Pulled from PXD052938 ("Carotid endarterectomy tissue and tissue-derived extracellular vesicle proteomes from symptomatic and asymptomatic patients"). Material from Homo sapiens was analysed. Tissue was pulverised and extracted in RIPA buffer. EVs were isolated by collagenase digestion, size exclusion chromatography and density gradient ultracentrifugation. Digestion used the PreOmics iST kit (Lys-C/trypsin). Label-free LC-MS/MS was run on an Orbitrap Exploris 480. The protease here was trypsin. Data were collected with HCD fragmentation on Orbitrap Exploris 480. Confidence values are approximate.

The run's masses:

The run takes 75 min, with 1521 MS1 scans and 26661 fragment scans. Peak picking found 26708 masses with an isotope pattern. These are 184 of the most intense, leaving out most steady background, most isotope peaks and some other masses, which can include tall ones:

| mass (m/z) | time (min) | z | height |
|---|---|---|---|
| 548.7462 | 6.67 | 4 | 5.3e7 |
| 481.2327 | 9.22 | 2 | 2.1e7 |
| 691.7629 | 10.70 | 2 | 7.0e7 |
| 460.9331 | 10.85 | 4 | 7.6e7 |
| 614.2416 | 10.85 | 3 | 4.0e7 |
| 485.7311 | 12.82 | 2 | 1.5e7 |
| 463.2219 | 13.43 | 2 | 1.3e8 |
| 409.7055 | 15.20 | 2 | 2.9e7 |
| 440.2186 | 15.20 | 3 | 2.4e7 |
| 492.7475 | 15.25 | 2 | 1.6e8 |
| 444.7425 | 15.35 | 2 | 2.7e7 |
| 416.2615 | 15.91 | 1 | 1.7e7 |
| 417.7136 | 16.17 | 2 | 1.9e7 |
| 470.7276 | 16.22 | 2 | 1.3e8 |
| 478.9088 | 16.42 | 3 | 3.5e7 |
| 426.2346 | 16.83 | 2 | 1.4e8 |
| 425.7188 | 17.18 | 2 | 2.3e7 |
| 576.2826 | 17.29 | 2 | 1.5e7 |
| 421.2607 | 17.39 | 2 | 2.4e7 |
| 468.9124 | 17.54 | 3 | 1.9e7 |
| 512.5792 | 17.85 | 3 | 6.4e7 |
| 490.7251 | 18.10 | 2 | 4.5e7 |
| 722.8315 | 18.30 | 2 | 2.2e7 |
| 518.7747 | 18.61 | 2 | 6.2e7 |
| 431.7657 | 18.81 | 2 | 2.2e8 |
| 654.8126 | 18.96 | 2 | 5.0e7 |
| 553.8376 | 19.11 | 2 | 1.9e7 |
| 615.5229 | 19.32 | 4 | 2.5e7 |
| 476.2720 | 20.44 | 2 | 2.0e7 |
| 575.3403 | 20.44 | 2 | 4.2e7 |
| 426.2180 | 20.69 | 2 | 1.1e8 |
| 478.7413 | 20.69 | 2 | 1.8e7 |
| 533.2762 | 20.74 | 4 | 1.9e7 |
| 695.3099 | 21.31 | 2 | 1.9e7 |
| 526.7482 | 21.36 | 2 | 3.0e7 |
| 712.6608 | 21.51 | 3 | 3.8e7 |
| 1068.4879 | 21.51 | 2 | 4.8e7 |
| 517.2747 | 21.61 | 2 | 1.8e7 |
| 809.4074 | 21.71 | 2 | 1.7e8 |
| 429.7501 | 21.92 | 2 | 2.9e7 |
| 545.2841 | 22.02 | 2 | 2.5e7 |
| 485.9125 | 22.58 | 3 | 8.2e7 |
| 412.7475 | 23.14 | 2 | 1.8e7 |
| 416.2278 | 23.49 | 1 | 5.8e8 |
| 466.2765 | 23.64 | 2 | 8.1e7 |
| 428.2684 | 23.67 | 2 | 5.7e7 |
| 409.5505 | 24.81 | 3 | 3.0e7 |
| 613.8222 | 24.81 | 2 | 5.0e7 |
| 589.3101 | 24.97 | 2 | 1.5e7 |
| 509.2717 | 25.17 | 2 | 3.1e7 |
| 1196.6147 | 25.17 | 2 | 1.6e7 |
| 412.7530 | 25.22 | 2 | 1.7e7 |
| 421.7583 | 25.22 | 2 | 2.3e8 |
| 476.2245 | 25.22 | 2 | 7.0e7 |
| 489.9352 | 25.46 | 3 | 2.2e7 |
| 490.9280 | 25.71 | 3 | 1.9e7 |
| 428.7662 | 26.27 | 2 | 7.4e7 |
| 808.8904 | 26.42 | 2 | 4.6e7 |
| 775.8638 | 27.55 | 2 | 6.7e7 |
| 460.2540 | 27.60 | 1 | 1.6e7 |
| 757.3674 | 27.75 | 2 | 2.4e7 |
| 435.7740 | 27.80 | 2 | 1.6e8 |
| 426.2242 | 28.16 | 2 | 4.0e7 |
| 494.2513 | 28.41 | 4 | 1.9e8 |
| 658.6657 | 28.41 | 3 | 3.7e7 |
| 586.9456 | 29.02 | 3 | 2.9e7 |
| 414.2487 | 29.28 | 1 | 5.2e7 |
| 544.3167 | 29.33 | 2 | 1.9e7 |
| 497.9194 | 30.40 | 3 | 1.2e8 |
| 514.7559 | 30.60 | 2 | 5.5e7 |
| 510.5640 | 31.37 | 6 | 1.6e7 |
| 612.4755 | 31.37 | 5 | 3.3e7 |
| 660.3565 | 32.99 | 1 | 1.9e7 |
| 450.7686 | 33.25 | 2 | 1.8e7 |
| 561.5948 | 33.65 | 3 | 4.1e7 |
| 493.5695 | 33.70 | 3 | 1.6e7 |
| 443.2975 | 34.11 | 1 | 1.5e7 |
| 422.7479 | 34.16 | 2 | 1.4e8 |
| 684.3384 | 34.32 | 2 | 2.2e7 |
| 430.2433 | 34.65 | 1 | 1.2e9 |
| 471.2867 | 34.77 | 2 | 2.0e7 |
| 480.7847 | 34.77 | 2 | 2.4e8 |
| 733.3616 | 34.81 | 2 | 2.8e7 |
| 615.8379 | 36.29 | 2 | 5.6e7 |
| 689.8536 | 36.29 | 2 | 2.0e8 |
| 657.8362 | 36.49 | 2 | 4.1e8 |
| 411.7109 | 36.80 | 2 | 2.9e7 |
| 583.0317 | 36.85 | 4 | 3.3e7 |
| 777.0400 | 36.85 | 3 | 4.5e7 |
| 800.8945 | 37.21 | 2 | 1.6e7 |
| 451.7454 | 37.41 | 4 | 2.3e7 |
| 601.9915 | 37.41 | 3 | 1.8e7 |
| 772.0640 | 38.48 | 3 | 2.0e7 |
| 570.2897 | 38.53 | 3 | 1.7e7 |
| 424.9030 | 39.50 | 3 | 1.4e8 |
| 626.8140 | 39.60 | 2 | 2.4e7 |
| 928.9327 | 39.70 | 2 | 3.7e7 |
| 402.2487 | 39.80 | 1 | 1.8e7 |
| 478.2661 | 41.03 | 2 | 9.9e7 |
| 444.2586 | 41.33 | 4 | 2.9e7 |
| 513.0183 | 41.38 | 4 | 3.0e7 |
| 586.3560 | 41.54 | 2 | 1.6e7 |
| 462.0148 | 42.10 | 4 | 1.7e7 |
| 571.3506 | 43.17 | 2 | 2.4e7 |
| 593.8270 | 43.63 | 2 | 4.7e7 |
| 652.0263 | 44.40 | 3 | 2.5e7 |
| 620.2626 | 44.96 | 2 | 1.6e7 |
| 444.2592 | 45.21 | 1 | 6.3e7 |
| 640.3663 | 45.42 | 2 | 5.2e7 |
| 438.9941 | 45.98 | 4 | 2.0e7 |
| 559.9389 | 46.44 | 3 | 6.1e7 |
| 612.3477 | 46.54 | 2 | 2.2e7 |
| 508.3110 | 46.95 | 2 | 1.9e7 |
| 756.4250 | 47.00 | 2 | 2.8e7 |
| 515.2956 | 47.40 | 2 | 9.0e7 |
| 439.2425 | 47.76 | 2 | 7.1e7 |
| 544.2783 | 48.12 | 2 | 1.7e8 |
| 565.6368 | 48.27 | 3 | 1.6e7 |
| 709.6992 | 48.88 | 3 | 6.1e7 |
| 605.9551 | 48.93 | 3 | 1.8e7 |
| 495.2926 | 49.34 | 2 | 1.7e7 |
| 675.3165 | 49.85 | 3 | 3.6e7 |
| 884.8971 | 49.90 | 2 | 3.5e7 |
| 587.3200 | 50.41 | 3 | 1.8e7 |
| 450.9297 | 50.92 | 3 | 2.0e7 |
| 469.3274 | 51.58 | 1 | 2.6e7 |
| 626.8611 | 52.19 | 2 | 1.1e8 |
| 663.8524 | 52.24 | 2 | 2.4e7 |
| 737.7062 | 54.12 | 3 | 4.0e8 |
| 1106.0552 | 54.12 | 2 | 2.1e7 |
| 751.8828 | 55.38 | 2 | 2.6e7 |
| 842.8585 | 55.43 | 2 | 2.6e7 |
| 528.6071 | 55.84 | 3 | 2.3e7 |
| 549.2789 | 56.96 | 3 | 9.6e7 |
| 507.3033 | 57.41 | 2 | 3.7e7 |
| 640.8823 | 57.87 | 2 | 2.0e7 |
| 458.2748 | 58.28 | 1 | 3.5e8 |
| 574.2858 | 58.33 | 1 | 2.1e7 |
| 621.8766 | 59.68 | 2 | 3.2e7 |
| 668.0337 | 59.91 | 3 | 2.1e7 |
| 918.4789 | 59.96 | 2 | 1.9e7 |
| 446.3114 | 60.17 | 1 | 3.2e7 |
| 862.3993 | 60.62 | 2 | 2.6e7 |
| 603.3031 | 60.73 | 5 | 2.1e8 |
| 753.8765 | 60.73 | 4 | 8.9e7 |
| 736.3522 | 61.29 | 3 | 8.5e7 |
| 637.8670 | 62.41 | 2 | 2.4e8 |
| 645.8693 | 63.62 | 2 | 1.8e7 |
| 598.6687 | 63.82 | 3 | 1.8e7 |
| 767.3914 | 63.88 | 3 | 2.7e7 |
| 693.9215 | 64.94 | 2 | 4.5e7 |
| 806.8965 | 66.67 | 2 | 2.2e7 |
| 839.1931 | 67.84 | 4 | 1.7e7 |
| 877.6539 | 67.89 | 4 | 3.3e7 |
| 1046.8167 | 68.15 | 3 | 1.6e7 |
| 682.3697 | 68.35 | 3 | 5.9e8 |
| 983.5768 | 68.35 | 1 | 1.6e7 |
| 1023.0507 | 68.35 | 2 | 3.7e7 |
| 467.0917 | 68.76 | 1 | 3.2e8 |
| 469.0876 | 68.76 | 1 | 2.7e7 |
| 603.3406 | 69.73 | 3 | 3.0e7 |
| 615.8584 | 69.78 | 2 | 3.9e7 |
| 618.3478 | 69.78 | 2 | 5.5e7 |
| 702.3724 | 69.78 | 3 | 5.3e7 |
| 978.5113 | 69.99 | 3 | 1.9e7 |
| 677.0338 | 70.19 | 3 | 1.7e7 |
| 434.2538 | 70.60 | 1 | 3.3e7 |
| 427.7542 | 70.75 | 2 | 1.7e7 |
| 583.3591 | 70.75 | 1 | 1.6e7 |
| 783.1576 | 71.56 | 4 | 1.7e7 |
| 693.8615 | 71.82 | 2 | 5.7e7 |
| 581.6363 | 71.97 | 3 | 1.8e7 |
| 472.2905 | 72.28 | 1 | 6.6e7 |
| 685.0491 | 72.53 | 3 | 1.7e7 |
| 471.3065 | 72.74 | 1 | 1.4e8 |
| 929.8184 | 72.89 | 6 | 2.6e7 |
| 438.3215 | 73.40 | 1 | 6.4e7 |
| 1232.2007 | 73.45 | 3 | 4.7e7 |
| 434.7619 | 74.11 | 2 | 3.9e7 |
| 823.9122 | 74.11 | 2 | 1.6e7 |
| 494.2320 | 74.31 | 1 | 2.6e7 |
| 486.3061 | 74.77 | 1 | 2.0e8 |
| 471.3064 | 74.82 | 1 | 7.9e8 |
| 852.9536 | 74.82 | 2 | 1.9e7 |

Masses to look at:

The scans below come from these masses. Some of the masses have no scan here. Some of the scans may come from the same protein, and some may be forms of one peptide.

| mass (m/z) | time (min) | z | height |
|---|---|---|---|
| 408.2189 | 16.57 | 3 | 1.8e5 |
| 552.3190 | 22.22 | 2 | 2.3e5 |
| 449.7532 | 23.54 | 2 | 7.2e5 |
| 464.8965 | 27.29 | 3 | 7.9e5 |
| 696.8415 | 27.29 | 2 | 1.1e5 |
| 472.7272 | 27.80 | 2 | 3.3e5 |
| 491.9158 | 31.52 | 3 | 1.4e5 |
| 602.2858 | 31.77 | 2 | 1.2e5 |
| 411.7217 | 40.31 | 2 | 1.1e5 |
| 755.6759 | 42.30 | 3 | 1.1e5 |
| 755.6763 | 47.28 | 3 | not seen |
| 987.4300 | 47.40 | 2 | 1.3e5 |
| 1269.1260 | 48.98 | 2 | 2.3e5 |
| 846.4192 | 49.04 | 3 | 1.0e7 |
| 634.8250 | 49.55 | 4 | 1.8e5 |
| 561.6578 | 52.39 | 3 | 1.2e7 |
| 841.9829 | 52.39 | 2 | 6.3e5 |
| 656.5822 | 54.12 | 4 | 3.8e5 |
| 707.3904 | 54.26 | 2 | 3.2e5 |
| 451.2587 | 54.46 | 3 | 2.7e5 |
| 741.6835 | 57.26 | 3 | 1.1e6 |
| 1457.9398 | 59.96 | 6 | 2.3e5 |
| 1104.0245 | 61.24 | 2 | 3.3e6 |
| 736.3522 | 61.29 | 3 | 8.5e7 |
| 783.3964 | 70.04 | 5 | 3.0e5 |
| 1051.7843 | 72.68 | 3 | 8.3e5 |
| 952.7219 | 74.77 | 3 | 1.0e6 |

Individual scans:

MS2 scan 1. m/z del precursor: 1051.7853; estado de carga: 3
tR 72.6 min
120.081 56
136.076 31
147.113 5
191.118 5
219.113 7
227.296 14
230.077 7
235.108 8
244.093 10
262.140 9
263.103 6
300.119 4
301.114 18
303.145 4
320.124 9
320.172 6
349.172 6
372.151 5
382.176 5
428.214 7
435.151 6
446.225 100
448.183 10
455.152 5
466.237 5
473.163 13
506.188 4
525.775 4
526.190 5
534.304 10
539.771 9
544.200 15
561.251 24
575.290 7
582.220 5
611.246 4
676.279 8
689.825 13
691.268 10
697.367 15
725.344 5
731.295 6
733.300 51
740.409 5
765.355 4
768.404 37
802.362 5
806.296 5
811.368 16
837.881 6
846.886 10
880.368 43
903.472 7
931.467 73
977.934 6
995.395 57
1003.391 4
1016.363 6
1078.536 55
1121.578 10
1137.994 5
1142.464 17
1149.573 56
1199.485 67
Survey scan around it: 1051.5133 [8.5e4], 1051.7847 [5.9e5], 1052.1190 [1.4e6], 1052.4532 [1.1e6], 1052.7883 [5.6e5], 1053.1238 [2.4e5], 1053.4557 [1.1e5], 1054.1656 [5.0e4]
Best match: YRLTYAYFAGGDAGDAFDGFDFGDDPSDK
How sure: 99%
Next best: none
Source protein: Fibrinogen gamma chain (FGG, P02679)
Peak annotations: 446.23 y4; 931.47 b7; 1199.49 y11; 995.40 y9; 120.08 Imm-F; 1149.57 b9; 1078.54 b8; 733.30 y7; 880.37 y8; 768.40 b6; 136.08 Imm-Y; 561.25 y5; 301.11 internal AGGD; 1142.46 y10; 811.37 b15++; 697.37 b5; 689.83 b12++; 1121.58 a9; 534.30 b4; 244.09 internal GDA; 846.89 b16++; 262.14 y2; 539.77 b8++; 320.12 internal FDG; 676.28 y6; 235.11 internal YA; 575.29 b9++; 219.11 internal FA; 903.47 a7; 428.21 y4-H2O; 230.08 internal GGD; 263.10 internal FD; 435.15 internal DGFD; 977.93 b18++; 349.17 y3; 320.17 b2; 837.88 b16-H2O++; 731.30 y13++; 147.11 y1; 191.12 internal FA-CO; 466.24 b7++; 382.18 internal AYF; 740.41 a6; 802.36 b15-H2O++; 725.34 b13++; 300.12 internal DPS; 303.15 b2-NH3

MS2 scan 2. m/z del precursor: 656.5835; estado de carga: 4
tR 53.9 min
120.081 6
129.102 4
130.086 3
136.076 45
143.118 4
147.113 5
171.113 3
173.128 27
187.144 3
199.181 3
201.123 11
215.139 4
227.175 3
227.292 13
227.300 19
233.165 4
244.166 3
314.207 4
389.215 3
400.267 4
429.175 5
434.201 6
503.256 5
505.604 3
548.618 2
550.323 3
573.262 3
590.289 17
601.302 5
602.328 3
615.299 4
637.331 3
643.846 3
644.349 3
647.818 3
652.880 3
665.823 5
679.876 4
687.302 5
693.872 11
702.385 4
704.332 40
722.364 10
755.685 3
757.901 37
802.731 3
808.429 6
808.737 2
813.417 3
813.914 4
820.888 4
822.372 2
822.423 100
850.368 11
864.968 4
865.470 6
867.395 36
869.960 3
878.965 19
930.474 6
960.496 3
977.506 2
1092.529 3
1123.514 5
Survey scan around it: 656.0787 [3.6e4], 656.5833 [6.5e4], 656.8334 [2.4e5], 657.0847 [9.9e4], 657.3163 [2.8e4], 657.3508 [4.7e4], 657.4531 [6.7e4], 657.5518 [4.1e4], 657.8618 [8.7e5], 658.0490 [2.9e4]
Best match: SILTHDSSIRYLQEIYNSNNQK
How sure: 99%
Next best: none
Source protein: Fibrinogen gamma chain (FGG, P02679)
Peak annotations: 822.42 b14++; 136.08 Imm-Y; 704.33 y6; 757.90 b13++; 867.40 y7; 173.13 a2; 878.97 b15++; 590.29 y5; 693.87 b12++; 201.12 b2; 850.37 y7-NH3; 434.20 y7++; 503.26 y4; 147.11 y1; 687.30 y6-NH3; 813.91 b14-NH3++; 314.21 b3; 215.14 internal LT; 129.10 y1-H2O; 130.09 y1-NH3; 227.18 internal IL; 960.50 b16++; 637.33 b11++; 187.14 internal LT-CO; 199.18 internal IL-CO; 505.60 b13+++; 389.22 y3; 869.96 b15-H2O++; 813.42 b14-H2O++; 573.26 y5-NH3; 548.62 b14+++

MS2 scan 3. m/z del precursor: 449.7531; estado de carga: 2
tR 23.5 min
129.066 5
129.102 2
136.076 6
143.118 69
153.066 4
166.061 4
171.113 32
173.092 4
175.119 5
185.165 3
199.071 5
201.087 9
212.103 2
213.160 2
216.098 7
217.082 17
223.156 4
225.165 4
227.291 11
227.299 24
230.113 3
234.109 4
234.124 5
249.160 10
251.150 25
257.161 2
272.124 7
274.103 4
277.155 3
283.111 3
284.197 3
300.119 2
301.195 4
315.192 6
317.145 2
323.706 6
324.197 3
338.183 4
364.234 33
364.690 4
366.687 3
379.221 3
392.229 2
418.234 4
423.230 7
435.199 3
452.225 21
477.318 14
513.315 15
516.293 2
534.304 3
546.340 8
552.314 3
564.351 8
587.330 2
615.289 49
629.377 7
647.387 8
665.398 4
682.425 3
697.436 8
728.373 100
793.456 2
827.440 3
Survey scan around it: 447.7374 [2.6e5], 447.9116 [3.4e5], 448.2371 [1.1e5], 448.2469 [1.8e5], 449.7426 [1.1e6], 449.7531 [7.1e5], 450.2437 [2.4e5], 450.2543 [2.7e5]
Best match: IHLISTQS
How sure: 99%
Next best: none
Source protein: Fibrinogen gamma chain (FGG, P02679)
Peak annotations: 364.23 b3; 251.15 b2; 217.08 y2-NH3; 477.32 b4; 546.34 b5-H2O; 564.35 b5; 647.39 b6-H2O; 216.10 y2-H2O; 665.40 b6; 223.16 a2; 234.11 y2; 324.20 b6-H2O++; 793.46 b7; 317.15 y3-H2O

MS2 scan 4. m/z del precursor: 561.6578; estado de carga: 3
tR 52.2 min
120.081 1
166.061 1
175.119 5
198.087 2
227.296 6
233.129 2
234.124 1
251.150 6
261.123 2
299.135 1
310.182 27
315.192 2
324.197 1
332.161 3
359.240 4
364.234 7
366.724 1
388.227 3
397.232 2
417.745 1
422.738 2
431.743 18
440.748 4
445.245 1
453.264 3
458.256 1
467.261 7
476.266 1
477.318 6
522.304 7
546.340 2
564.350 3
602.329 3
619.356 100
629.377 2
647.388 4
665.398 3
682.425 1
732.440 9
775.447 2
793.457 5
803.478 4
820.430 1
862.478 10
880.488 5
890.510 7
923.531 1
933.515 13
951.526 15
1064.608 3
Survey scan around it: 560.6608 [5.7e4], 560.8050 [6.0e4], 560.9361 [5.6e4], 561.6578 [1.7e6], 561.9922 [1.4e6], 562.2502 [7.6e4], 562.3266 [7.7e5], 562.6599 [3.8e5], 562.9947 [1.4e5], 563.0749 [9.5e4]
Relative to scan 3, this peptide measures about 784.46 Da heavier. The peaks in common include scan 3's b2, b3, b4, b5, b6 and b7.
Best match: IHLISTQSAIPYALR
How sure: 99%
Next best: none
Source protein: Fibrinogen gamma chain (FGG, P02679)
Peak annotations: 619.36 y5; 310.18 y5++; 431.74 b8-H2O++; 951.53 b9; 933.52 b9-H2O; 862.48 b8-H2O; 732.44 y6; 522.30 y4; 890.51 y8; 467.26 b9-H2O++; 364.23 b3; 477.32 b4; 251.15 b2; 880.49 b8; 793.46 b7; 175.12 y1; 359.24 y3; 803.48 y7; 440.75 b8++; 647.39 b6-H2O; 665.40 b6; 1064.61 b10; 602.33 y5-NH3; 564.35 b5; 388.23 b7-H2O++; 332.16 internal PYA; 233.13 internal PY-CO; 397.23 b7++; 546.34 b5-H2O; 261.12 internal PY; 775.45 b7-H2O; 923.53 a9; 366.72 y6++; 324.20 b6-H2O++; 445.25 internal AIPY; 476.27 b9++

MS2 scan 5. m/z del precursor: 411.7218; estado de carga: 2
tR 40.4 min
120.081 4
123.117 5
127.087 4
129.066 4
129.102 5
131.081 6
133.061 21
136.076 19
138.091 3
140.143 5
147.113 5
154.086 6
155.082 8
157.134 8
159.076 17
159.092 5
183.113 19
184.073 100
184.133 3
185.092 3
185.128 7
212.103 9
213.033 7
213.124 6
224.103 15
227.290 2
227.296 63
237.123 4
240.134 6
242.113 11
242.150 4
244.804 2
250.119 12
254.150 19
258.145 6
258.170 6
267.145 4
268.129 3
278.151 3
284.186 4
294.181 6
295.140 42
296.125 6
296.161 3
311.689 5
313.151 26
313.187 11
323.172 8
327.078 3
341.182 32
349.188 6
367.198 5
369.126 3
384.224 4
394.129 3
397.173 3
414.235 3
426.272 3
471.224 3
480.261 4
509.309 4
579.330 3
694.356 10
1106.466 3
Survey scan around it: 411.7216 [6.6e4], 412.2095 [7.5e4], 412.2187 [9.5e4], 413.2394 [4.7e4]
Best match: AIQLTYN
How sure: 60%
Next best: none
Source protein: Fibrinogen gamma chain (FGG, P02679), if the peptide is right
Peak annotations: 133.06 y1; 136.08 Imm-Y; 313.19 b3; 157.13 a2; 185.13 b2; 296.13 y2; 509.31 b5-H2O; 296.16 b3-NH3; 397.17 y3; 426.27 b4

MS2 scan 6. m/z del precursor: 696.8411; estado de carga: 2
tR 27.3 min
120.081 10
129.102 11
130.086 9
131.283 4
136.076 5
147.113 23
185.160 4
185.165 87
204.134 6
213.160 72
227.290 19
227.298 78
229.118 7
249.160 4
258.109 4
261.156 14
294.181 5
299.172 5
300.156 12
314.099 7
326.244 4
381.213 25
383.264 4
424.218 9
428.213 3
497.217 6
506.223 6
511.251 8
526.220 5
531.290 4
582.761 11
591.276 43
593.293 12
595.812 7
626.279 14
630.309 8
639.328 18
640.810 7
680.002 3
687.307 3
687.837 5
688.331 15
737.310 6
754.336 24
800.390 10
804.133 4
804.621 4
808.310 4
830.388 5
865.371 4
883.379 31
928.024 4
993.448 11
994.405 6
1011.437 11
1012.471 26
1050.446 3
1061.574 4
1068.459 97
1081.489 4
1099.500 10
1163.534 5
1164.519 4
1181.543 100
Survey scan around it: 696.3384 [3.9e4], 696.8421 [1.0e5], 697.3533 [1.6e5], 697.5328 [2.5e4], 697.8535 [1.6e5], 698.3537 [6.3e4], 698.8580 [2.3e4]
Best match: DSEAQRLPDSFK
How sure: 99%
Next best: none
Source protein: Stomatin (STOM, P27105)
Peak annotations: 1012.47 b9; 381.21 y3; 147.11 y1; 639.33 y11++; 688.33 p-NH3++; 593.29 y5; 129.10 y1-H2O; 120.08 Imm-F; 1099.50 b10; 800.39 b7; 130.09 y1-NH3; 595.81 y10++; 314.10 b3-H2O; 294.18 y2; 687.84 p-H2O++; 1061.57 y9; 531.29 y9++; 1081.49 b10-H2O; 687.31 b6
Likely interfering peptide: IVLGQEQDSYGGK (2+), giving 204.13 y2; 213.16 b2; 261.16 y3; 326.24 b3; 383.26 b4; 424.22 y4; 511.25 y5; 626.28 y6; 754.34 y7; 883.38 y8; 1011.44 y9; 1068.46 y10; 1181.54 y11

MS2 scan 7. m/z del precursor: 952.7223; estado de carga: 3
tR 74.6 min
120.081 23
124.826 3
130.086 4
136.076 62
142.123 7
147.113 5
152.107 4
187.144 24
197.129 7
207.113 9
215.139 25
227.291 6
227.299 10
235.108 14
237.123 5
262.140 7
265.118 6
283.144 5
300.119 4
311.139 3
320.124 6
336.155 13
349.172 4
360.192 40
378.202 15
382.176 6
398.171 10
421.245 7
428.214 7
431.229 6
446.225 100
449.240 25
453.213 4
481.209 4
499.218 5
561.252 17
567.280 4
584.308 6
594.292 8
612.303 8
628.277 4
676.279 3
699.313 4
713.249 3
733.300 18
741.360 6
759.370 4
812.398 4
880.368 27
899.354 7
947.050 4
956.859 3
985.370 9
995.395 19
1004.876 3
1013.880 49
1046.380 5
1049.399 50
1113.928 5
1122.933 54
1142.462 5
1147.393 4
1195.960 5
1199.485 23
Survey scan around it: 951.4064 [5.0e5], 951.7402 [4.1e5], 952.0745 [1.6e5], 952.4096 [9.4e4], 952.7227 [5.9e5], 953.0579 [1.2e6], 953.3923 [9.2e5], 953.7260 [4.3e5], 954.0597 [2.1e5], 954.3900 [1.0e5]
Against scan 1, this peptide measures about 297.19 Da lighter. Shared peaks include that scan's y4, y5, y6, y7, y8, y9, y10 and y11.
Best match: LTYAYFAGGDAGDAFDGFDFGDDPSDK + a sodium ion in place of a proton (+21.982 Da) (site open)
How sure: 90%
Next best: none
Source protein: Fibrinogen gamma chain (FGG, P02679)
Peak annotations: 446.23 y4; 136.08 Imm-Y; 1122.93 y22++; 1049.40 y21++; 1013.88 y20++; 360.19 b3-H2O; 880.37 y8; 215.14 b2; 449.24 b4; 187.14 a2; 120.08 Imm-F; 1199.49 y11; 995.40 y9; 733.30 y7; 561.25 y5; 378.20 b3; 235.11 internal YA; 336.16 internal TYA; 398.17 internal YAY; 985.37 y19++; 207.11 internal YA-CO; 594.29 b5-H2O; 612.30 b5; 421.25 a4; 262.14 y2; 197.13 b2-H2O; 899.35 y17++; 428.21 y4-H2O; 320.12 internal GFD; 382.18 internal AYF; 584.31 a5; 431.23 b4-H2O; 741.36 b6-H2O; 265.12 internal TY; 147.11 y1; 1195.96 y23-NH3++; 1113.93 y22-H2O++; 499.22 internal TYAY; 1142.46 y10; 237.12 internal TY-CO; 283.14 internal YF-CO; 759.37 b6; 812.40 b7-H2O; 453.21 internal AYFA; 300.12 internal DPS; 947.05 p-NH3+++; 349.17 y3; 130.09 y1-NH3; 311.14 internal YF; 1004.88 y20-H2O++; 676.28 y6; 956.86 y18++

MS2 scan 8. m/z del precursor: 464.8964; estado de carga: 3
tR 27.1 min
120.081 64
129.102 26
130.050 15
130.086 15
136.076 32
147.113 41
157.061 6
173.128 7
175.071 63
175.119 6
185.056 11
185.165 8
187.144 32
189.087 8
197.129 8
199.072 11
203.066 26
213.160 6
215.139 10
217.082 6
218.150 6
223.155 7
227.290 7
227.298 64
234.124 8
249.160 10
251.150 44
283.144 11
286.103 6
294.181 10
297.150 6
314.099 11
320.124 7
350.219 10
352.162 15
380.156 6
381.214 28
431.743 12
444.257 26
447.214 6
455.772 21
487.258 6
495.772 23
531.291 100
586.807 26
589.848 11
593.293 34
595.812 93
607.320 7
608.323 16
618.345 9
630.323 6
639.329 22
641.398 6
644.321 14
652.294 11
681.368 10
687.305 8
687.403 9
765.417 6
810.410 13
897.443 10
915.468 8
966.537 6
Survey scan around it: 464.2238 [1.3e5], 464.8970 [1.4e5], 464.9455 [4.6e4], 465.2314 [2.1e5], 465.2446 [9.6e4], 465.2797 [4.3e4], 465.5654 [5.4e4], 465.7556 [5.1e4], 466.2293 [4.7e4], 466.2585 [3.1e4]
Same neutral mass as scan 6, at another charge and at about the same time. Shared peaks include scan 6's b6, y1, y2, y3, y5, y9++, y10++ and y11++.
Best match: DSEAQRLPDSFK
How sure: 99%
Next best: none
Source protein: Stomatin (STOM, P27105)
Peak annotations: 531.29 y9++; 595.81 y10++; 120.08 Imm-F; 175.07 a2; 147.11 y1; 593.29 y5; 381.21 y3; 129.10 y1-H2O; 586.81 y10-H2O++; 203.07 b2; 495.77 y8++; 639.33 y11++; 130.09 y1-NH3; 431.74 y7++; 199.07 internal SE-H2O; 185.06 b2-H2O; 314.10 b3-H2O; 294.18 y2; 897.44 b8; 687.31 b6; 189.09 internal SE-CO; 630.32 y11-H2O++; 297.15 y5++; 487.26 y8-NH3++; 217.08 internal SE

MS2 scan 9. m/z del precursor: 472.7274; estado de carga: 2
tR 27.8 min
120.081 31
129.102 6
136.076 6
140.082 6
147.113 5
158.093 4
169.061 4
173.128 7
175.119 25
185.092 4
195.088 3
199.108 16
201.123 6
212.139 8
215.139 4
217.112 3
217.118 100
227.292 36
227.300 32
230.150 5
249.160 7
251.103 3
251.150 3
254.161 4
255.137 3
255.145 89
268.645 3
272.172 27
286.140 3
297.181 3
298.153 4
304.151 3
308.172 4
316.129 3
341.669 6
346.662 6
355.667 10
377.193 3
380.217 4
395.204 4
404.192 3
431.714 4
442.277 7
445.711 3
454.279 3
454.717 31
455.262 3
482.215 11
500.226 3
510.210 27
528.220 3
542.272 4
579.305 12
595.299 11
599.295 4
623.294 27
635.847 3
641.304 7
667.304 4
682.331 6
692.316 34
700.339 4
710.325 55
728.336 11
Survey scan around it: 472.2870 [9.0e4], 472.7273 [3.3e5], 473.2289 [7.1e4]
Best match: EGFGHLSPT
How sure: 55%
Next best: none
Source protein: Fibrinogen gamma chain (FGG, P02679), if the peptide is right
Peak annotations: 217.12 y2; 710.33 b7-H2O; 120.08 Imm-F; 510.21 b5-H2O; 623.29 b6-H2O; 199.11 y2-H2O; 728.34 b7; 355.67 b7-H2O++; 641.30 b6; 308.17 internal GHL; 395.20 internal GHLS; 700.34 a7; 169.06 b2-H2O; 304.15 y3; 404.19 b8-H2O++; 500.23 a5; 286.14 y3-H2O; 528.22 b5; 268.65 y5-H2O++; 316.13 b3-H2O

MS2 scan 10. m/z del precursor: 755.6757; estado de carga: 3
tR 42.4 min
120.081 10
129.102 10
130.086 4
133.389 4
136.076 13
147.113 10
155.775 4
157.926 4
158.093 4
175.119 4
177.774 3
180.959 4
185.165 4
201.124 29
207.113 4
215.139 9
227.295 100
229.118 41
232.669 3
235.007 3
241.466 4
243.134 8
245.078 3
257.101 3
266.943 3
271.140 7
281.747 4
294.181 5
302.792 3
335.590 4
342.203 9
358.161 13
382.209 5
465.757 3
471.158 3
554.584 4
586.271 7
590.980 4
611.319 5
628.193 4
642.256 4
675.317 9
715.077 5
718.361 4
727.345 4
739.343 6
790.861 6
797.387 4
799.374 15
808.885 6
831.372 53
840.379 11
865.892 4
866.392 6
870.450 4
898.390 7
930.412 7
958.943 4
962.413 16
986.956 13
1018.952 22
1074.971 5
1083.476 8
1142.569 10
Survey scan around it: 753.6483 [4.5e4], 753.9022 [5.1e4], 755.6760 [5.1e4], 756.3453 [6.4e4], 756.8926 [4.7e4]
Best match: VELEDW[Oxidation]NGRTSTADYAM[Oxidation]FK
How sure: 85%
Next best: none
Source protein: Fibrinogen gamma chain (FGG, P02679)
Peak annotations: 831.37 y14-H2O++; 229.12 b2; 201.12 a2; 1018.95 y17++; 136.08 Imm-Y; 986.96 y17-CH4SO++; 358.16 internal LED; 840.38 y14++; 120.08 Imm-F; 147.11 y1; 129.10 y1-H2O; 342.20 b3; 675.32 y5; 215.14 internal EL-CO; 1083.48 y18++; 243.13 internal EL; 586.27 b5; 739.34 y13++; 611.32 y5-CH4SO; 1074.97 y18-NH3++; 294.18 y2; 130.09 y1-NH3; 797.39 y7-CH4SO; 245.08 internal ED

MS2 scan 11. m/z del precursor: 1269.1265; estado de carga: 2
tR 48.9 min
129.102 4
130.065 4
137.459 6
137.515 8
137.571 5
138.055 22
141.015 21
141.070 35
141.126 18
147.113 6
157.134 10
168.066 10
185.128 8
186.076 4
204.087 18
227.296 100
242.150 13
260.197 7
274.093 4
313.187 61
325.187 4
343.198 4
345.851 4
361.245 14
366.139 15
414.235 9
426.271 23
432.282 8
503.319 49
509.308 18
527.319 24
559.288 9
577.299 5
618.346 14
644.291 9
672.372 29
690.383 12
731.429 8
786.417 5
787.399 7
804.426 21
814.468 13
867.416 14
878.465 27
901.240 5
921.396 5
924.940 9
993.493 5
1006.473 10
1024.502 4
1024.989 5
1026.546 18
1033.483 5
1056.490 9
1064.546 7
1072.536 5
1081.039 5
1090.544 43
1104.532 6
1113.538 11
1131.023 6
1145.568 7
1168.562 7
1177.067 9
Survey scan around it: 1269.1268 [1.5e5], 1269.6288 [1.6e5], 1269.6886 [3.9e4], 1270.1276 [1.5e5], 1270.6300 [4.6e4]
Best match: AIQLTYNPDESSKPN[Deamidated]M[Oxidation]IDAATLK
How sure: 99%
Next best: none
Source protein: Fibrinogen gamma chain (FGG, P02679)
Peak annotations: 313.19 b3; 503.32 y5; 1090.54 y10; 672.37 b6-H2O; 878.47 y8; 527.32 b5; 426.27 b4; 804.43 b7; 509.31 b5-H2O; 1026.55 y10-CH4SO; 361.25 y3; 618.35 y6; 867.42 y16++; 242.15 internal IQ; 814.47 y8-CH4SO; 690.38 b6; 157.13 a2; 644.29 internal PDESSK; 1056.49 y19++; 1177.07 y21++; 731.43 y7; 185.13 b2; 432.28 y4; 787.40 b7-NH3; 1168.56 y21-NH3++; 260.20 y2; 147.11 y1; 1104.53 y20-NH3++; 1131.02 b21-NH3++; 1072.54 y10-H2O; 993.49 y9; 786.42 b7-H2O; 343.20 internal QLT; 325.19 internal QLT-H2O; 129.10 y1-H2O; 1024.50 y19-CH4SO++

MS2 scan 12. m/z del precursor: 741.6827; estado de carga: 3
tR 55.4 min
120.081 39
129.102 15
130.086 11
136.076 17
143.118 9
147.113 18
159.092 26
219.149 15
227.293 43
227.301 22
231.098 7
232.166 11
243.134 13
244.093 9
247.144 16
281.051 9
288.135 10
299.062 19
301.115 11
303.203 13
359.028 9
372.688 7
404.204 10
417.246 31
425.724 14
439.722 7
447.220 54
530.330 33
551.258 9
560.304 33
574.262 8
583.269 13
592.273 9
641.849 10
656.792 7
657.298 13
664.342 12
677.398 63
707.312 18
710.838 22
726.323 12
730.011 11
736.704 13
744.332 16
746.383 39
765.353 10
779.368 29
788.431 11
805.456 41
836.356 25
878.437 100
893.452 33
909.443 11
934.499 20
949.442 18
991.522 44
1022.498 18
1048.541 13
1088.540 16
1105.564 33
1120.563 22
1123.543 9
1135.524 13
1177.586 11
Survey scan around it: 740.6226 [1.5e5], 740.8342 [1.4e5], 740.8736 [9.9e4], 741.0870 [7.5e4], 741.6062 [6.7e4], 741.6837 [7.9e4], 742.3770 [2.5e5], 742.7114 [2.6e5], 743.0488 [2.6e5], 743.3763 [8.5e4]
Best match: EGFGH[Oxidation]LSPTGTTEFWLGNEK
How sure: 35%
Next best: none
Source protein: Fibrinogen gamma chain (FGG, P02679), if the peptide is right
Peak annotations: 447.22 y4; 746.38 y6; 120.08 Imm-F; 560.30 y5; 893.45 y7; 159.09 Imm-W; 147.11 y1; 1022.50 y8; 744.33 b7; 129.10 y1-H2O; 657.30 b6; 726.32 b7-H2O; 130.09 y1-NH3; 301.12 internal GNE; 592.27 b12-H2O++; 1123.54 y9; 656.79 b13-H2O++

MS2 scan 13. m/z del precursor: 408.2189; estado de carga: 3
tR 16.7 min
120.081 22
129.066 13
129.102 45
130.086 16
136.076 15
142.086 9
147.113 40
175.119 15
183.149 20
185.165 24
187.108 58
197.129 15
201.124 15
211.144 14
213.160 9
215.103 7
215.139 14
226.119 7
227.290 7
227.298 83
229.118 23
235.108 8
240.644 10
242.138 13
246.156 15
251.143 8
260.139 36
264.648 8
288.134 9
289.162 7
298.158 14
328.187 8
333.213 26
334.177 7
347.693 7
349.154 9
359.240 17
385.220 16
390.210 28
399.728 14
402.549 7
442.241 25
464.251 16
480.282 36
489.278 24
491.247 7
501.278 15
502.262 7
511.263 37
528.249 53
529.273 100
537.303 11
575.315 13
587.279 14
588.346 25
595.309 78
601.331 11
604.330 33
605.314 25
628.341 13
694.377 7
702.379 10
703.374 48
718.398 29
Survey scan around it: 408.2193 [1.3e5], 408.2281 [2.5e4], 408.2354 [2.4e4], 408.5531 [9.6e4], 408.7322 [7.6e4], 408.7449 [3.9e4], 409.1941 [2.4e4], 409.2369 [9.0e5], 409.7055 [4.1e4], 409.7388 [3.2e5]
Best match: RLDGSVDFK[Carboxymethyl]K
How sure: 75%
Next best: none
Source protein: Fibrinogen gamma chain (FGG, P02679), if the peptide is right
Peak annotations: 529.27 b5; 595.31 y4; 129.10 y1-H2O; 147.11 y1; 511.26 b5-H2O; 480.28 y3; 333.21 y2; 442.24 b4; 120.08 Imm-F; 130.09 y1-NH3; 385.22 b3; 501.28 a5; 298.16 y4++; 628.34 b6; 240.64 y3++; 694.38 y5; 347.69 y5++

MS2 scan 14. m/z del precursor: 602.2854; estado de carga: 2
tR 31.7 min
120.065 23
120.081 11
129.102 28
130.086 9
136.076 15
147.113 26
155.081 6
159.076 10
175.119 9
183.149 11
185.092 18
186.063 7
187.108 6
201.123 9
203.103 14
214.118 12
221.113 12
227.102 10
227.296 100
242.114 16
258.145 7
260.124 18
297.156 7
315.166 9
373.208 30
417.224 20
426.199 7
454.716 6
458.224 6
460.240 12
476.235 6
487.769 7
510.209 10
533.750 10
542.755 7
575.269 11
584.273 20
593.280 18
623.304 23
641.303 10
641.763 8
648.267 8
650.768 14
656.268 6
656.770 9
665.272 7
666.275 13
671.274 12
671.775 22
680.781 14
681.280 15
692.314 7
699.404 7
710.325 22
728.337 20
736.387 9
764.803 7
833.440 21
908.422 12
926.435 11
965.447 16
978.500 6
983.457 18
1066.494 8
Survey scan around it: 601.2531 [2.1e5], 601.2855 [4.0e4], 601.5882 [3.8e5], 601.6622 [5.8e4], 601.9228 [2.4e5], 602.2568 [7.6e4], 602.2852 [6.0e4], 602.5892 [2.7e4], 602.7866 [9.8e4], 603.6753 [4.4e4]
Best match: EGFGHLSPTGTT
How sure: 90%
Next best: none
Source protein: Fibrinogen gamma chain (FGG, P02679)
Peak annotations: 120.07 y1; 710.33 b7-H2O; 728.34 b7; 260.12 y3-H2O; 593.28 p-H2O++; 983.46 b10; 965.45 b10-H2O; 203.10 y2-H2O; 908.42 b9-H2O; 221.11 y2; 926.44 b9; 120.08 Imm-F; 159.08 a2; 510.21 b5-H2O; 533.75 b11-H2O++; 641.30 b6; 1066.49 b11-H2O; 542.76 b11++; 476.24 y5; 458.22 y5-H2O; 454.72 b9-H2O++

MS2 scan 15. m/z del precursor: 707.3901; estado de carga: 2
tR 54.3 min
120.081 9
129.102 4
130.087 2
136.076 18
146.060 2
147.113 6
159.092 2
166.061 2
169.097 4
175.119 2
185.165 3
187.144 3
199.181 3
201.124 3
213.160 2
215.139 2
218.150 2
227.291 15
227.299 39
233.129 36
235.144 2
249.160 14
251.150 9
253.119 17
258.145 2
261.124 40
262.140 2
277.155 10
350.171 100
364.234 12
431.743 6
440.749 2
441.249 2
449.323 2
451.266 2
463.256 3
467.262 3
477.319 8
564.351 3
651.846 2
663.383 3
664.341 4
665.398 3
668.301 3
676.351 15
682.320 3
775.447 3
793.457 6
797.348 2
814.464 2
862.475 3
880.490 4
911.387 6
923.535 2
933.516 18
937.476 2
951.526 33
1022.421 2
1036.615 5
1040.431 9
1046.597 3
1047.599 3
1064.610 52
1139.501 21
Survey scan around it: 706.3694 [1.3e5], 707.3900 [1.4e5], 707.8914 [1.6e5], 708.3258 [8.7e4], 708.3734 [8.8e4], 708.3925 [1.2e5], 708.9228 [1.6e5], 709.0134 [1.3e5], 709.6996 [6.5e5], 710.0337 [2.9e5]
Against scan 4, the neutral mass is about 269.19 Da lighter. Shared peaks include scan 4's b4, b5, b6, b7, b8, b8++, b9 and b10. Shifted by that mass: scan 4's y4 to 253.12 (y2 here), y5 to 350.17 (y3 here), y6 to 463.26 (y4 here).
Best match: IHLISTQSAIPYA
How sure: 99%
Next best: none
Source protein: Fibrinogen gamma chain (FGG, P02679)
Peak annotations: 350.17 y3; 1064.61 b10; 261.12 internal PY; 233.13 internal PY-CO; 951.53 b9; 933.52 b9-H2O; 136.08 Imm-Y; 253.12 y2; 364.23 b3; 251.15 b2; 477.32 b4; 793.46 b7; 431.74 b8-H2O++; 1036.62 a10; 880.49 b8; 463.26 y4; 775.45 b7-H2O; 564.35 b5; 862.48 b8-H2O; 201.12 internal IS; 1047.60 b10-H2O 13C; 665.40 b6; 467.26 b9-H2O++; 1046.60 b10-H2O; 923.54 a9; 441.25 b8++ 13C; 440.75 b8++; 451.27 internal HLIS; 449.32 a4

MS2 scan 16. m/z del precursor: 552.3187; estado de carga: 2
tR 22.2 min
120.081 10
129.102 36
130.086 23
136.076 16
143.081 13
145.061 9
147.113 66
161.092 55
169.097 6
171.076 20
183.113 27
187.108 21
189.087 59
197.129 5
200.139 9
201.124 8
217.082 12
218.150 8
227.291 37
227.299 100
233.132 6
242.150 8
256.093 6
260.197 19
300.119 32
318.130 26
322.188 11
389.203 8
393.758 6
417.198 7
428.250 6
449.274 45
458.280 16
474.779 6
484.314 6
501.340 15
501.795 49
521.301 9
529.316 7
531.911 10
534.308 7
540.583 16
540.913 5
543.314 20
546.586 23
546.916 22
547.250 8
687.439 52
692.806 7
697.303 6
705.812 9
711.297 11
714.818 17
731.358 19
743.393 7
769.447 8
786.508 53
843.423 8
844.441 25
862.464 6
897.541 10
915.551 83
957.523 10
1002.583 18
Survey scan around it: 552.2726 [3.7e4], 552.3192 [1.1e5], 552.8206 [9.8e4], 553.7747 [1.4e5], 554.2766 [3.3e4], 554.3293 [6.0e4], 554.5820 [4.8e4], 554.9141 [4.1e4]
Best match: TSEVK[Carboxymethyl]QLIK
How sure: 75%
Next best: none
Source protein: Fibrinogen gamma chain (FGG, P02679), if the peptide is right
Peak annotations: 915.55 y7; 147.11 y1; 189.09 b2; 161.09 a2; 786.51 y6; 687.44 y5; 501.80 y8++; 449.27 y7-H2O++; 129.10 y1-H2O; 300.12 b3-H2O; 318.13 b3; 844.44 b7; 130.09 y1-NH3; 543.31 p-H2O++; 171.08 b2-H2O; 260.20 y2; 731.36 b6; 1002.58 y8; 458.28 y7++; 501.34 y4; 217.08 internal SE; 957.52 b8; 897.54 y7-H2O; 389.20 a4; 242.15 internal QL; 417.20 b4; 393.76 y6++; 484.31 y4-NH3; 428.25 internal K[Carboxymethyl]QL

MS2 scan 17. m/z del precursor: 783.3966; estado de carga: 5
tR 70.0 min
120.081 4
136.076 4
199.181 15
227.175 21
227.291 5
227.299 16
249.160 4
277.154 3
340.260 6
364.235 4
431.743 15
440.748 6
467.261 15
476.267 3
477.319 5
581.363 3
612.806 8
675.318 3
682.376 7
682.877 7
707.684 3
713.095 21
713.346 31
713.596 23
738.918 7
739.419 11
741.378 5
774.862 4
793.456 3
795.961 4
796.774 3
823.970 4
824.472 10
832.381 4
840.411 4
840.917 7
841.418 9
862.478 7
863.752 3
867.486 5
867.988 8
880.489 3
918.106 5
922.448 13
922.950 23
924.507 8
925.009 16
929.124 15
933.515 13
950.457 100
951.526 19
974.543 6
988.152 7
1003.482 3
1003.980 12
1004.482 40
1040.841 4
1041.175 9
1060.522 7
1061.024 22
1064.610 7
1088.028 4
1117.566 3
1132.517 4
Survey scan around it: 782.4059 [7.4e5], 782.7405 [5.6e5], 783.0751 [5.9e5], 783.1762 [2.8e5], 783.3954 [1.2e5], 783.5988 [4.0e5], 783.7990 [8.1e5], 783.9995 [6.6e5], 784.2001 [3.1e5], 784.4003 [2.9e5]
Against scan 4, the neutral mass is about 2230.00 Da heavier. The peaks in common include scan 4's b3, b4, b7, b8, b8++, b9, b9++ and b10.
Best match: IHLISTQSAIPYALRVELEDWNGRTSTADYAM[Oxidation]FK
How sure: 90%
Next best: none
Source protein: Fibrinogen gamma chain (FGG, P02679)
Peak annotations: 950.46 y24+++; 951.53 b9; 431.74 b8-H2O++; 467.26 b9-H2O++; 933.52 b9-H2O; 824.47 b15-NH3++; 1041.18 y27+++ 13C; 1064.61 b10; 988.15 y25+++; 862.48 b8-H2O; 440.75 b8++; 918.11 y23+++; 477.32 b4; 823.97 b15-H2O++; 832.38 y14++; 136.08 Imm-Y; 120.08 Imm-F; 364.24 b3; 1040.84 y27+++; 880.49 b8; 675.32 y5; 476.27 b9++; 793.46 b7; 277.15 y2-NH3; 863.75 y22+++

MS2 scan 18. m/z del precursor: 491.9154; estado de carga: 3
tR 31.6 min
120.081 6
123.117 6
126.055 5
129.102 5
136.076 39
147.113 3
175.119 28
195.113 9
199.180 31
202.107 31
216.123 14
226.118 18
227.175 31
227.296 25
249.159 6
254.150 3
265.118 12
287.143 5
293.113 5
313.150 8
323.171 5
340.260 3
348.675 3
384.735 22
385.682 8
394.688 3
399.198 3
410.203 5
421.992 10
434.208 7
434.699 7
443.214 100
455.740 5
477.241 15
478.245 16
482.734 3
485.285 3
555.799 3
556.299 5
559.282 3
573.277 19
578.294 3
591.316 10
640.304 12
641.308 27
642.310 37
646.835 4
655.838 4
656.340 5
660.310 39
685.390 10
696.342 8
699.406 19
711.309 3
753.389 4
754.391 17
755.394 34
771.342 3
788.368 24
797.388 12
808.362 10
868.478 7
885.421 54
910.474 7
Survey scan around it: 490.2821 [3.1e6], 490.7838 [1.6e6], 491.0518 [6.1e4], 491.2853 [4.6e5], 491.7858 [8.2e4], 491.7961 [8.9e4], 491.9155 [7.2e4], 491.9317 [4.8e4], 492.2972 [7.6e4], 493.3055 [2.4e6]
Best match: YEASILTHD[Dehydrated]SSIR
How sure: 35%
Next best: YEASILTHDS[Dehydrated]SIR - 25%; YEASILTHDSS[Dehydrated]IR - 25%
Source protein: Fibrinogen gamma chain (FGG, P02679)
Peak annotations for the first candidate: 136.08 Imm-Y; 175.12 y1; 641.31 b12-H2O++; 265.12 a2; 797.39 y7; 591.32 y11++; 696.34 y6; 910.47 y8; 293.11 b2; 656.34 y12++ 13C; 455.74 y8++; 646.84 y12-H2O++; 655.84 y12++; 559.28 y5; 348.68 y6++; 399.20 y7++; 555.80 y10++

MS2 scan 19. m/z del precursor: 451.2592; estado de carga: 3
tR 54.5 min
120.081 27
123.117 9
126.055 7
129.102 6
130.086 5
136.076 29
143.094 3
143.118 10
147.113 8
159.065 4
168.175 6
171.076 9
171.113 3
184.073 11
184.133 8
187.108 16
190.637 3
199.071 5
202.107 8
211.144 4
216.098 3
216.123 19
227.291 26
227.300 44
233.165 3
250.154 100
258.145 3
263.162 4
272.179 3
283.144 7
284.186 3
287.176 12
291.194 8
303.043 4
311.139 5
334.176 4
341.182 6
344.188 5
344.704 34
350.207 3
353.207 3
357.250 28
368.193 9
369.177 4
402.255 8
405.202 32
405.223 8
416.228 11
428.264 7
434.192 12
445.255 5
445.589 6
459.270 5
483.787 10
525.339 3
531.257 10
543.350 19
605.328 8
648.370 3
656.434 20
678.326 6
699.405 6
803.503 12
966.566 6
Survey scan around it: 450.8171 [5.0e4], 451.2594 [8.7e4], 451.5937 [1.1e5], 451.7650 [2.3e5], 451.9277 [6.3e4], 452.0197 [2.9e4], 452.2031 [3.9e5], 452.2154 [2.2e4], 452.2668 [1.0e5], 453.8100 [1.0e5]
Best match: QSGLYFIK[Carboxymethyl]PLK
How sure: 75%
Next best: none
Source protein: Fibrinogen gamma chain (FGG, P02679), if the peptide is right
Peak annotations: 136.08 Imm-Y; 357.25 y3; 120.08 Imm-F; 656.43 y5; 543.35 y4; 803.50 y6; 483.79 y7++; 531.26 b5-H2O; 368.19 b4-H2O; 402.26 y6++; 147.11 y1; 129.10 y1-H2O; 678.33 b6-H2O; 966.57 y7; 445.59 p-H2O+++ 13C; 130.09 y1-NH3; 199.07 b2-NH3; 445.26 p-H2O+++; 334.18 internal GLY; 369.18 b4-NH3; 525.34 y4-H2O; 272.18 y4++; 216.10 b2; 258.15 internal SGL

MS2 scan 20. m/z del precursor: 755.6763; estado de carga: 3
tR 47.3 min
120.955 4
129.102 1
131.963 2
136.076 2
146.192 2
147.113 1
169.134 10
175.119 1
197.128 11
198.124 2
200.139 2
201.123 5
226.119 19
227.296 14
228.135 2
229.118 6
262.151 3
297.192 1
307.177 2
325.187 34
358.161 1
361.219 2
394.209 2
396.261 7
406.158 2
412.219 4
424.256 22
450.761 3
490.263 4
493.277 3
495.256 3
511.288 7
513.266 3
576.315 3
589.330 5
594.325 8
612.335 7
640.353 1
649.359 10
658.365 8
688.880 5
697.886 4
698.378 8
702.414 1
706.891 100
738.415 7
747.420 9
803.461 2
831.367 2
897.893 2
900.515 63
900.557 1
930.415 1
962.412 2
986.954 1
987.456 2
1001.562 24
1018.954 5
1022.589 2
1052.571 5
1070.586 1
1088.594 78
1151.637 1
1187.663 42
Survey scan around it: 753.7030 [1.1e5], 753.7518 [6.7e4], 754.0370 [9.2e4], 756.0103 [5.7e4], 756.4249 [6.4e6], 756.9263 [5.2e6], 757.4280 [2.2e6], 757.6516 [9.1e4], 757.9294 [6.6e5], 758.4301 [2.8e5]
Best match: no confident match

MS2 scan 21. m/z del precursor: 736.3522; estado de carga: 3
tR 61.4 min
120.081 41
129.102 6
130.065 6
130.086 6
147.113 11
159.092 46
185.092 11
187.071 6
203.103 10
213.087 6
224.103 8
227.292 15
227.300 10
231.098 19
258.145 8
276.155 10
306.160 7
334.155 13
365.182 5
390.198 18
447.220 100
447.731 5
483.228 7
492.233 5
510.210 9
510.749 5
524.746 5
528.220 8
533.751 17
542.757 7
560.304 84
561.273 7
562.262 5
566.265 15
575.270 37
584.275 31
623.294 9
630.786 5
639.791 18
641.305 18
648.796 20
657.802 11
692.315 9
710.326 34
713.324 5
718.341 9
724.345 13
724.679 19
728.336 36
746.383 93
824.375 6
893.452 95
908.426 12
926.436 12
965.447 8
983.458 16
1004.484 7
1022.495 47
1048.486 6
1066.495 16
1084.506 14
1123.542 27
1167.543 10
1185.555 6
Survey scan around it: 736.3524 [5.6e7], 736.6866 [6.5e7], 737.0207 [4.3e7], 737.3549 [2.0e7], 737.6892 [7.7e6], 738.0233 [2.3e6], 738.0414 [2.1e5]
Relative to scan 14, the neutral mass is about 1003.48 Da heavier. Shared peaks include scan 14's b6, b7, b9, b10 and b11++. Moved by the same mass: that scan's y1 to 1123.54 (y9 here).
Best match: EGFGHLSPTGTTEFWLGNEK
How sure: 99%
Next best: none
Source protein: Fibrinogen gamma chain (FGG, P02679)
Peak annotations: 447.22 y4; 893.45 y7; 746.38 y6; 560.30 y5; 1022.50 y8; 159.09 Imm-W; 120.08 Imm-F; 728.34 b7; 710.33 b7-H2O; 584.28 b12-H2O++; 1123.54 y9; 648.80 b13-H2O++; 231.10 internal TE; 390.20 y3; 641.31 b6; 533.75 b11-H2O++; 983.46 b10; 1066.50 b11-H2O; 1084.51 b11; 334.16 internal FW; 926.44 b9; 908.43 b9-H2O; 185.09 internal SP; 147.11 y1; 657.80 b13++; 1167.54 b12-H2O; 203.10 internal TT; 276.16 y2; 623.29 b6-H2O; 510.21 b5-H2O; 528.22 b5; 258.15 y2-H2O; 965.45 b10-H2O; 306.16 internal FW-CO; 542.76 b11++; 1004.48 y8-H2O; 483.23 b10-H2O++; 1185.56 b12; 129.10 y1-H2O; 130.09 y1-NH3; 213.09 internal TE-H2O; 187.07 b2; 824.38 b15++; 365.18 y6-NH3++; 492.23 b10++

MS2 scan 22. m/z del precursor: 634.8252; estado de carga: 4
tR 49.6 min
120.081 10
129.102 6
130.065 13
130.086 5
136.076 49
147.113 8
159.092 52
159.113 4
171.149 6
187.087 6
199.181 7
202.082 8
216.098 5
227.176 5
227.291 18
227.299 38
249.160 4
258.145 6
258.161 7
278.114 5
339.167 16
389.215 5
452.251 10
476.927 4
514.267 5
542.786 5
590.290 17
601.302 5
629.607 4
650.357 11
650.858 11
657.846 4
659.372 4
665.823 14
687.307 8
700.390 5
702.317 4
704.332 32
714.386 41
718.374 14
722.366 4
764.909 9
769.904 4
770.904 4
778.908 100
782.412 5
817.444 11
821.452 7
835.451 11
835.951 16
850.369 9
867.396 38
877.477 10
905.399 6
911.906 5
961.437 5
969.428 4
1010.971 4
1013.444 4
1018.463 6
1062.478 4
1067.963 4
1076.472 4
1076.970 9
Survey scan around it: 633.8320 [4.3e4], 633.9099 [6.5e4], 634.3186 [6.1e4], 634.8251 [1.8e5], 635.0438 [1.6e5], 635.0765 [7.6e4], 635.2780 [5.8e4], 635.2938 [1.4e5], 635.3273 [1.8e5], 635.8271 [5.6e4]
Compared with scan 2, this peptide measures about 87.03 Da lighter. Recurring here: scan 2's y1, y3, y5, y6 and y7. Moved by the same mass, divided by the ion's charge: that scan's b3 to 227.18 (b2 here), b12++ to 650.36 (b11++ here), b13++ to 714.39 (b12++ here), b14++ to 778.91 (b13++ here), b15++ to 835.45 (b14++ here).
Best match: ILTHDSSIRYLQEIYNSNNQK
How sure: 90%
Next best: none
Source protein: Fibrinogen gamma chain (FGG, P02679)
Peak annotations: 778.91 b13++; 136.08 Imm-Y; 714.39 b12++; 867.40 y7; 704.33 y6; 590.29 y5; 835.95 b14++ 13C; 650.86 b11++ 13C; 835.45 b14++; 650.36 b11++; 850.37 y7-NH3; 202.08 internal NS; 147.11 y1; 687.31 y6-NH3; 199.18 a2; 129.10 y1-H2O; 258.15 y2-NH3; 130.09 y1-NH3; 278.11 internal YN; 227.18 b2; 389.22 y3; 769.90 b13-H2O++

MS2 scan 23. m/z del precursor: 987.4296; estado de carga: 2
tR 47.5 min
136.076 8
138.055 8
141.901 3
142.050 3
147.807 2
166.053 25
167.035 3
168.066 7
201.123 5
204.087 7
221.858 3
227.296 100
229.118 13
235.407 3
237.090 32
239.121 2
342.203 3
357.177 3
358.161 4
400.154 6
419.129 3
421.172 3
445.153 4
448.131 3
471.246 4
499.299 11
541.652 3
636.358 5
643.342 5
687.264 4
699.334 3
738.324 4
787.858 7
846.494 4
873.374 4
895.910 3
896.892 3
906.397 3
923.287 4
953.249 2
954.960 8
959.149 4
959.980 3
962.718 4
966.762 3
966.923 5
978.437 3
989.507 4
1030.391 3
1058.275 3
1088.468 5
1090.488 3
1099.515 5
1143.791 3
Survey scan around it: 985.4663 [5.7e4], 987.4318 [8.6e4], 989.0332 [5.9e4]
Relative to scan 10, this peptide measures about 291.16 Da lighter. Shared peaks include scan 10's b2 and b3. Moved by the same mass, divided by the ion's charge: scan 10's y17++ to 873.37 (y15++ here).
Best match: VELEDWNGRTSTADYAM[Oxidation]
How sure: 99%
Next best: none
Source protein: Fibrinogen gamma chain (FGG, P02679)
Peak annotations: 237.09 y2; 166.05 y1; 229.12 b2; 136.08 Imm-Y; 787.86 b14++; 400.15 y3; 201.12 a2; 1088.47 y10; 1099.52 b9; 358.16 internal LED; 471.25 b4; 873.37 y15++; 687.26 y6; 342.20 b3; 895.91 b16-H2O++; 421.17 internal ADYA

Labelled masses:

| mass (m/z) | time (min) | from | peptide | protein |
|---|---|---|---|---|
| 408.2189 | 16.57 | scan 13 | RLDGSVDFK[Carboxymethyl]K (uncertain) | FGG, if the peptide is right |
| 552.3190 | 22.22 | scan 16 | TSEVK[Carboxymethyl]QLIK (uncertain) | FGG, if the peptide is right |
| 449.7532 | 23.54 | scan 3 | IHLISTQS | FGG |
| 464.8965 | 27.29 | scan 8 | DSEAQRLPDSFK | STOM |
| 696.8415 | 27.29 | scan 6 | DSEAQRLPDSFK | STOM |
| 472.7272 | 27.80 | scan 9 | EGFGHLSPT (uncertain) | FGG, if the peptide is right |
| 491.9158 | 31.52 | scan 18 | YEASILTHD[Dehydrated]SSIR (site uncertain) | FGG |
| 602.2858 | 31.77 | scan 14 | EGFGHLSPTGTT | FGG |
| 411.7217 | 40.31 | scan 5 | AIQLTYN (uncertain) | FGG, if the peptide is right |
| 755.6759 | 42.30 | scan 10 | VELEDW[Oxidation]NGRTSTADYAM[Oxidation]FK | FGG |
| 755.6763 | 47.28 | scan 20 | unlabelled | - |
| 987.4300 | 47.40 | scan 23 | VELEDWNGRTSTADYAM[Oxidation] | FGG |
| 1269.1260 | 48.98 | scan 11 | AIQLTYNPDESSKPN[Deamidated]M[Oxidation]IDAATLK | FGG |
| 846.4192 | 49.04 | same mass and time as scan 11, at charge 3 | AIQLTYNPDESSKPN[Deamidated]M[Oxidation]IDAATLK | FGG |
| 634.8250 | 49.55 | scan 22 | ILTHDSSIRYLQEIYNSNNQK | FGG |
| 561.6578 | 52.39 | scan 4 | IHLISTQSAIPYALR | FGG |
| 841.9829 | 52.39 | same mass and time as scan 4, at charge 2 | IHLISTQSAIPYALR | FGG |
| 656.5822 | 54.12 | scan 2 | SILTHDSSIRYLQEIYNSNNQK | FGG |
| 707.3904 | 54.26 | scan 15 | IHLISTQSAIPYA | FGG |
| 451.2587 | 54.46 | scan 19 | QSGLYFIK[Carboxymethyl]PLK (uncertain) | FGG, if the peptide is right |
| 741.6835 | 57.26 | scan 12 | EGFGH[Oxidation]LSPTGTTEFWLGNEK (only a guess) | FGG, if the peptide is right |
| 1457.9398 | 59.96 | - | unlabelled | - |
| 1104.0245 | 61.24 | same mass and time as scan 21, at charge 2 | EGFGHLSPTGTTEFWLGNEK | FGG |
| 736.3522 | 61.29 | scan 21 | EGFGHLSPTGTTEFWLGNEK | FGG |
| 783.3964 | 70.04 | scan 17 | IHLISTQSAIPYALRVELEDWNGRTSTADYAM[Oxidation]FK | FGG |
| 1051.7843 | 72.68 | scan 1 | YRLTYAYFAGGDAGDAFDGFDFGDDPSDK | FGG |
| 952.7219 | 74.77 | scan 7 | LTYAYFAGGDAGDAFDGFDFGDDPSDK plus a sodium ion in place of a proton (+21.982 Da), site not determined | FGG |

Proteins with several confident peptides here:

- Scans 1, 2, 3, 4, 7, 10, 11, 14, 15, 17, 18, 21, 22 and 23: 14 peptides of Fibrinogen gamma chain (FGG, P02679). These scans cover residues 89-111, 122-146, 239-292 and 300-328 of its 453 residues. Scans 5, 9, 12, 13, 16 and 19 may belong here too.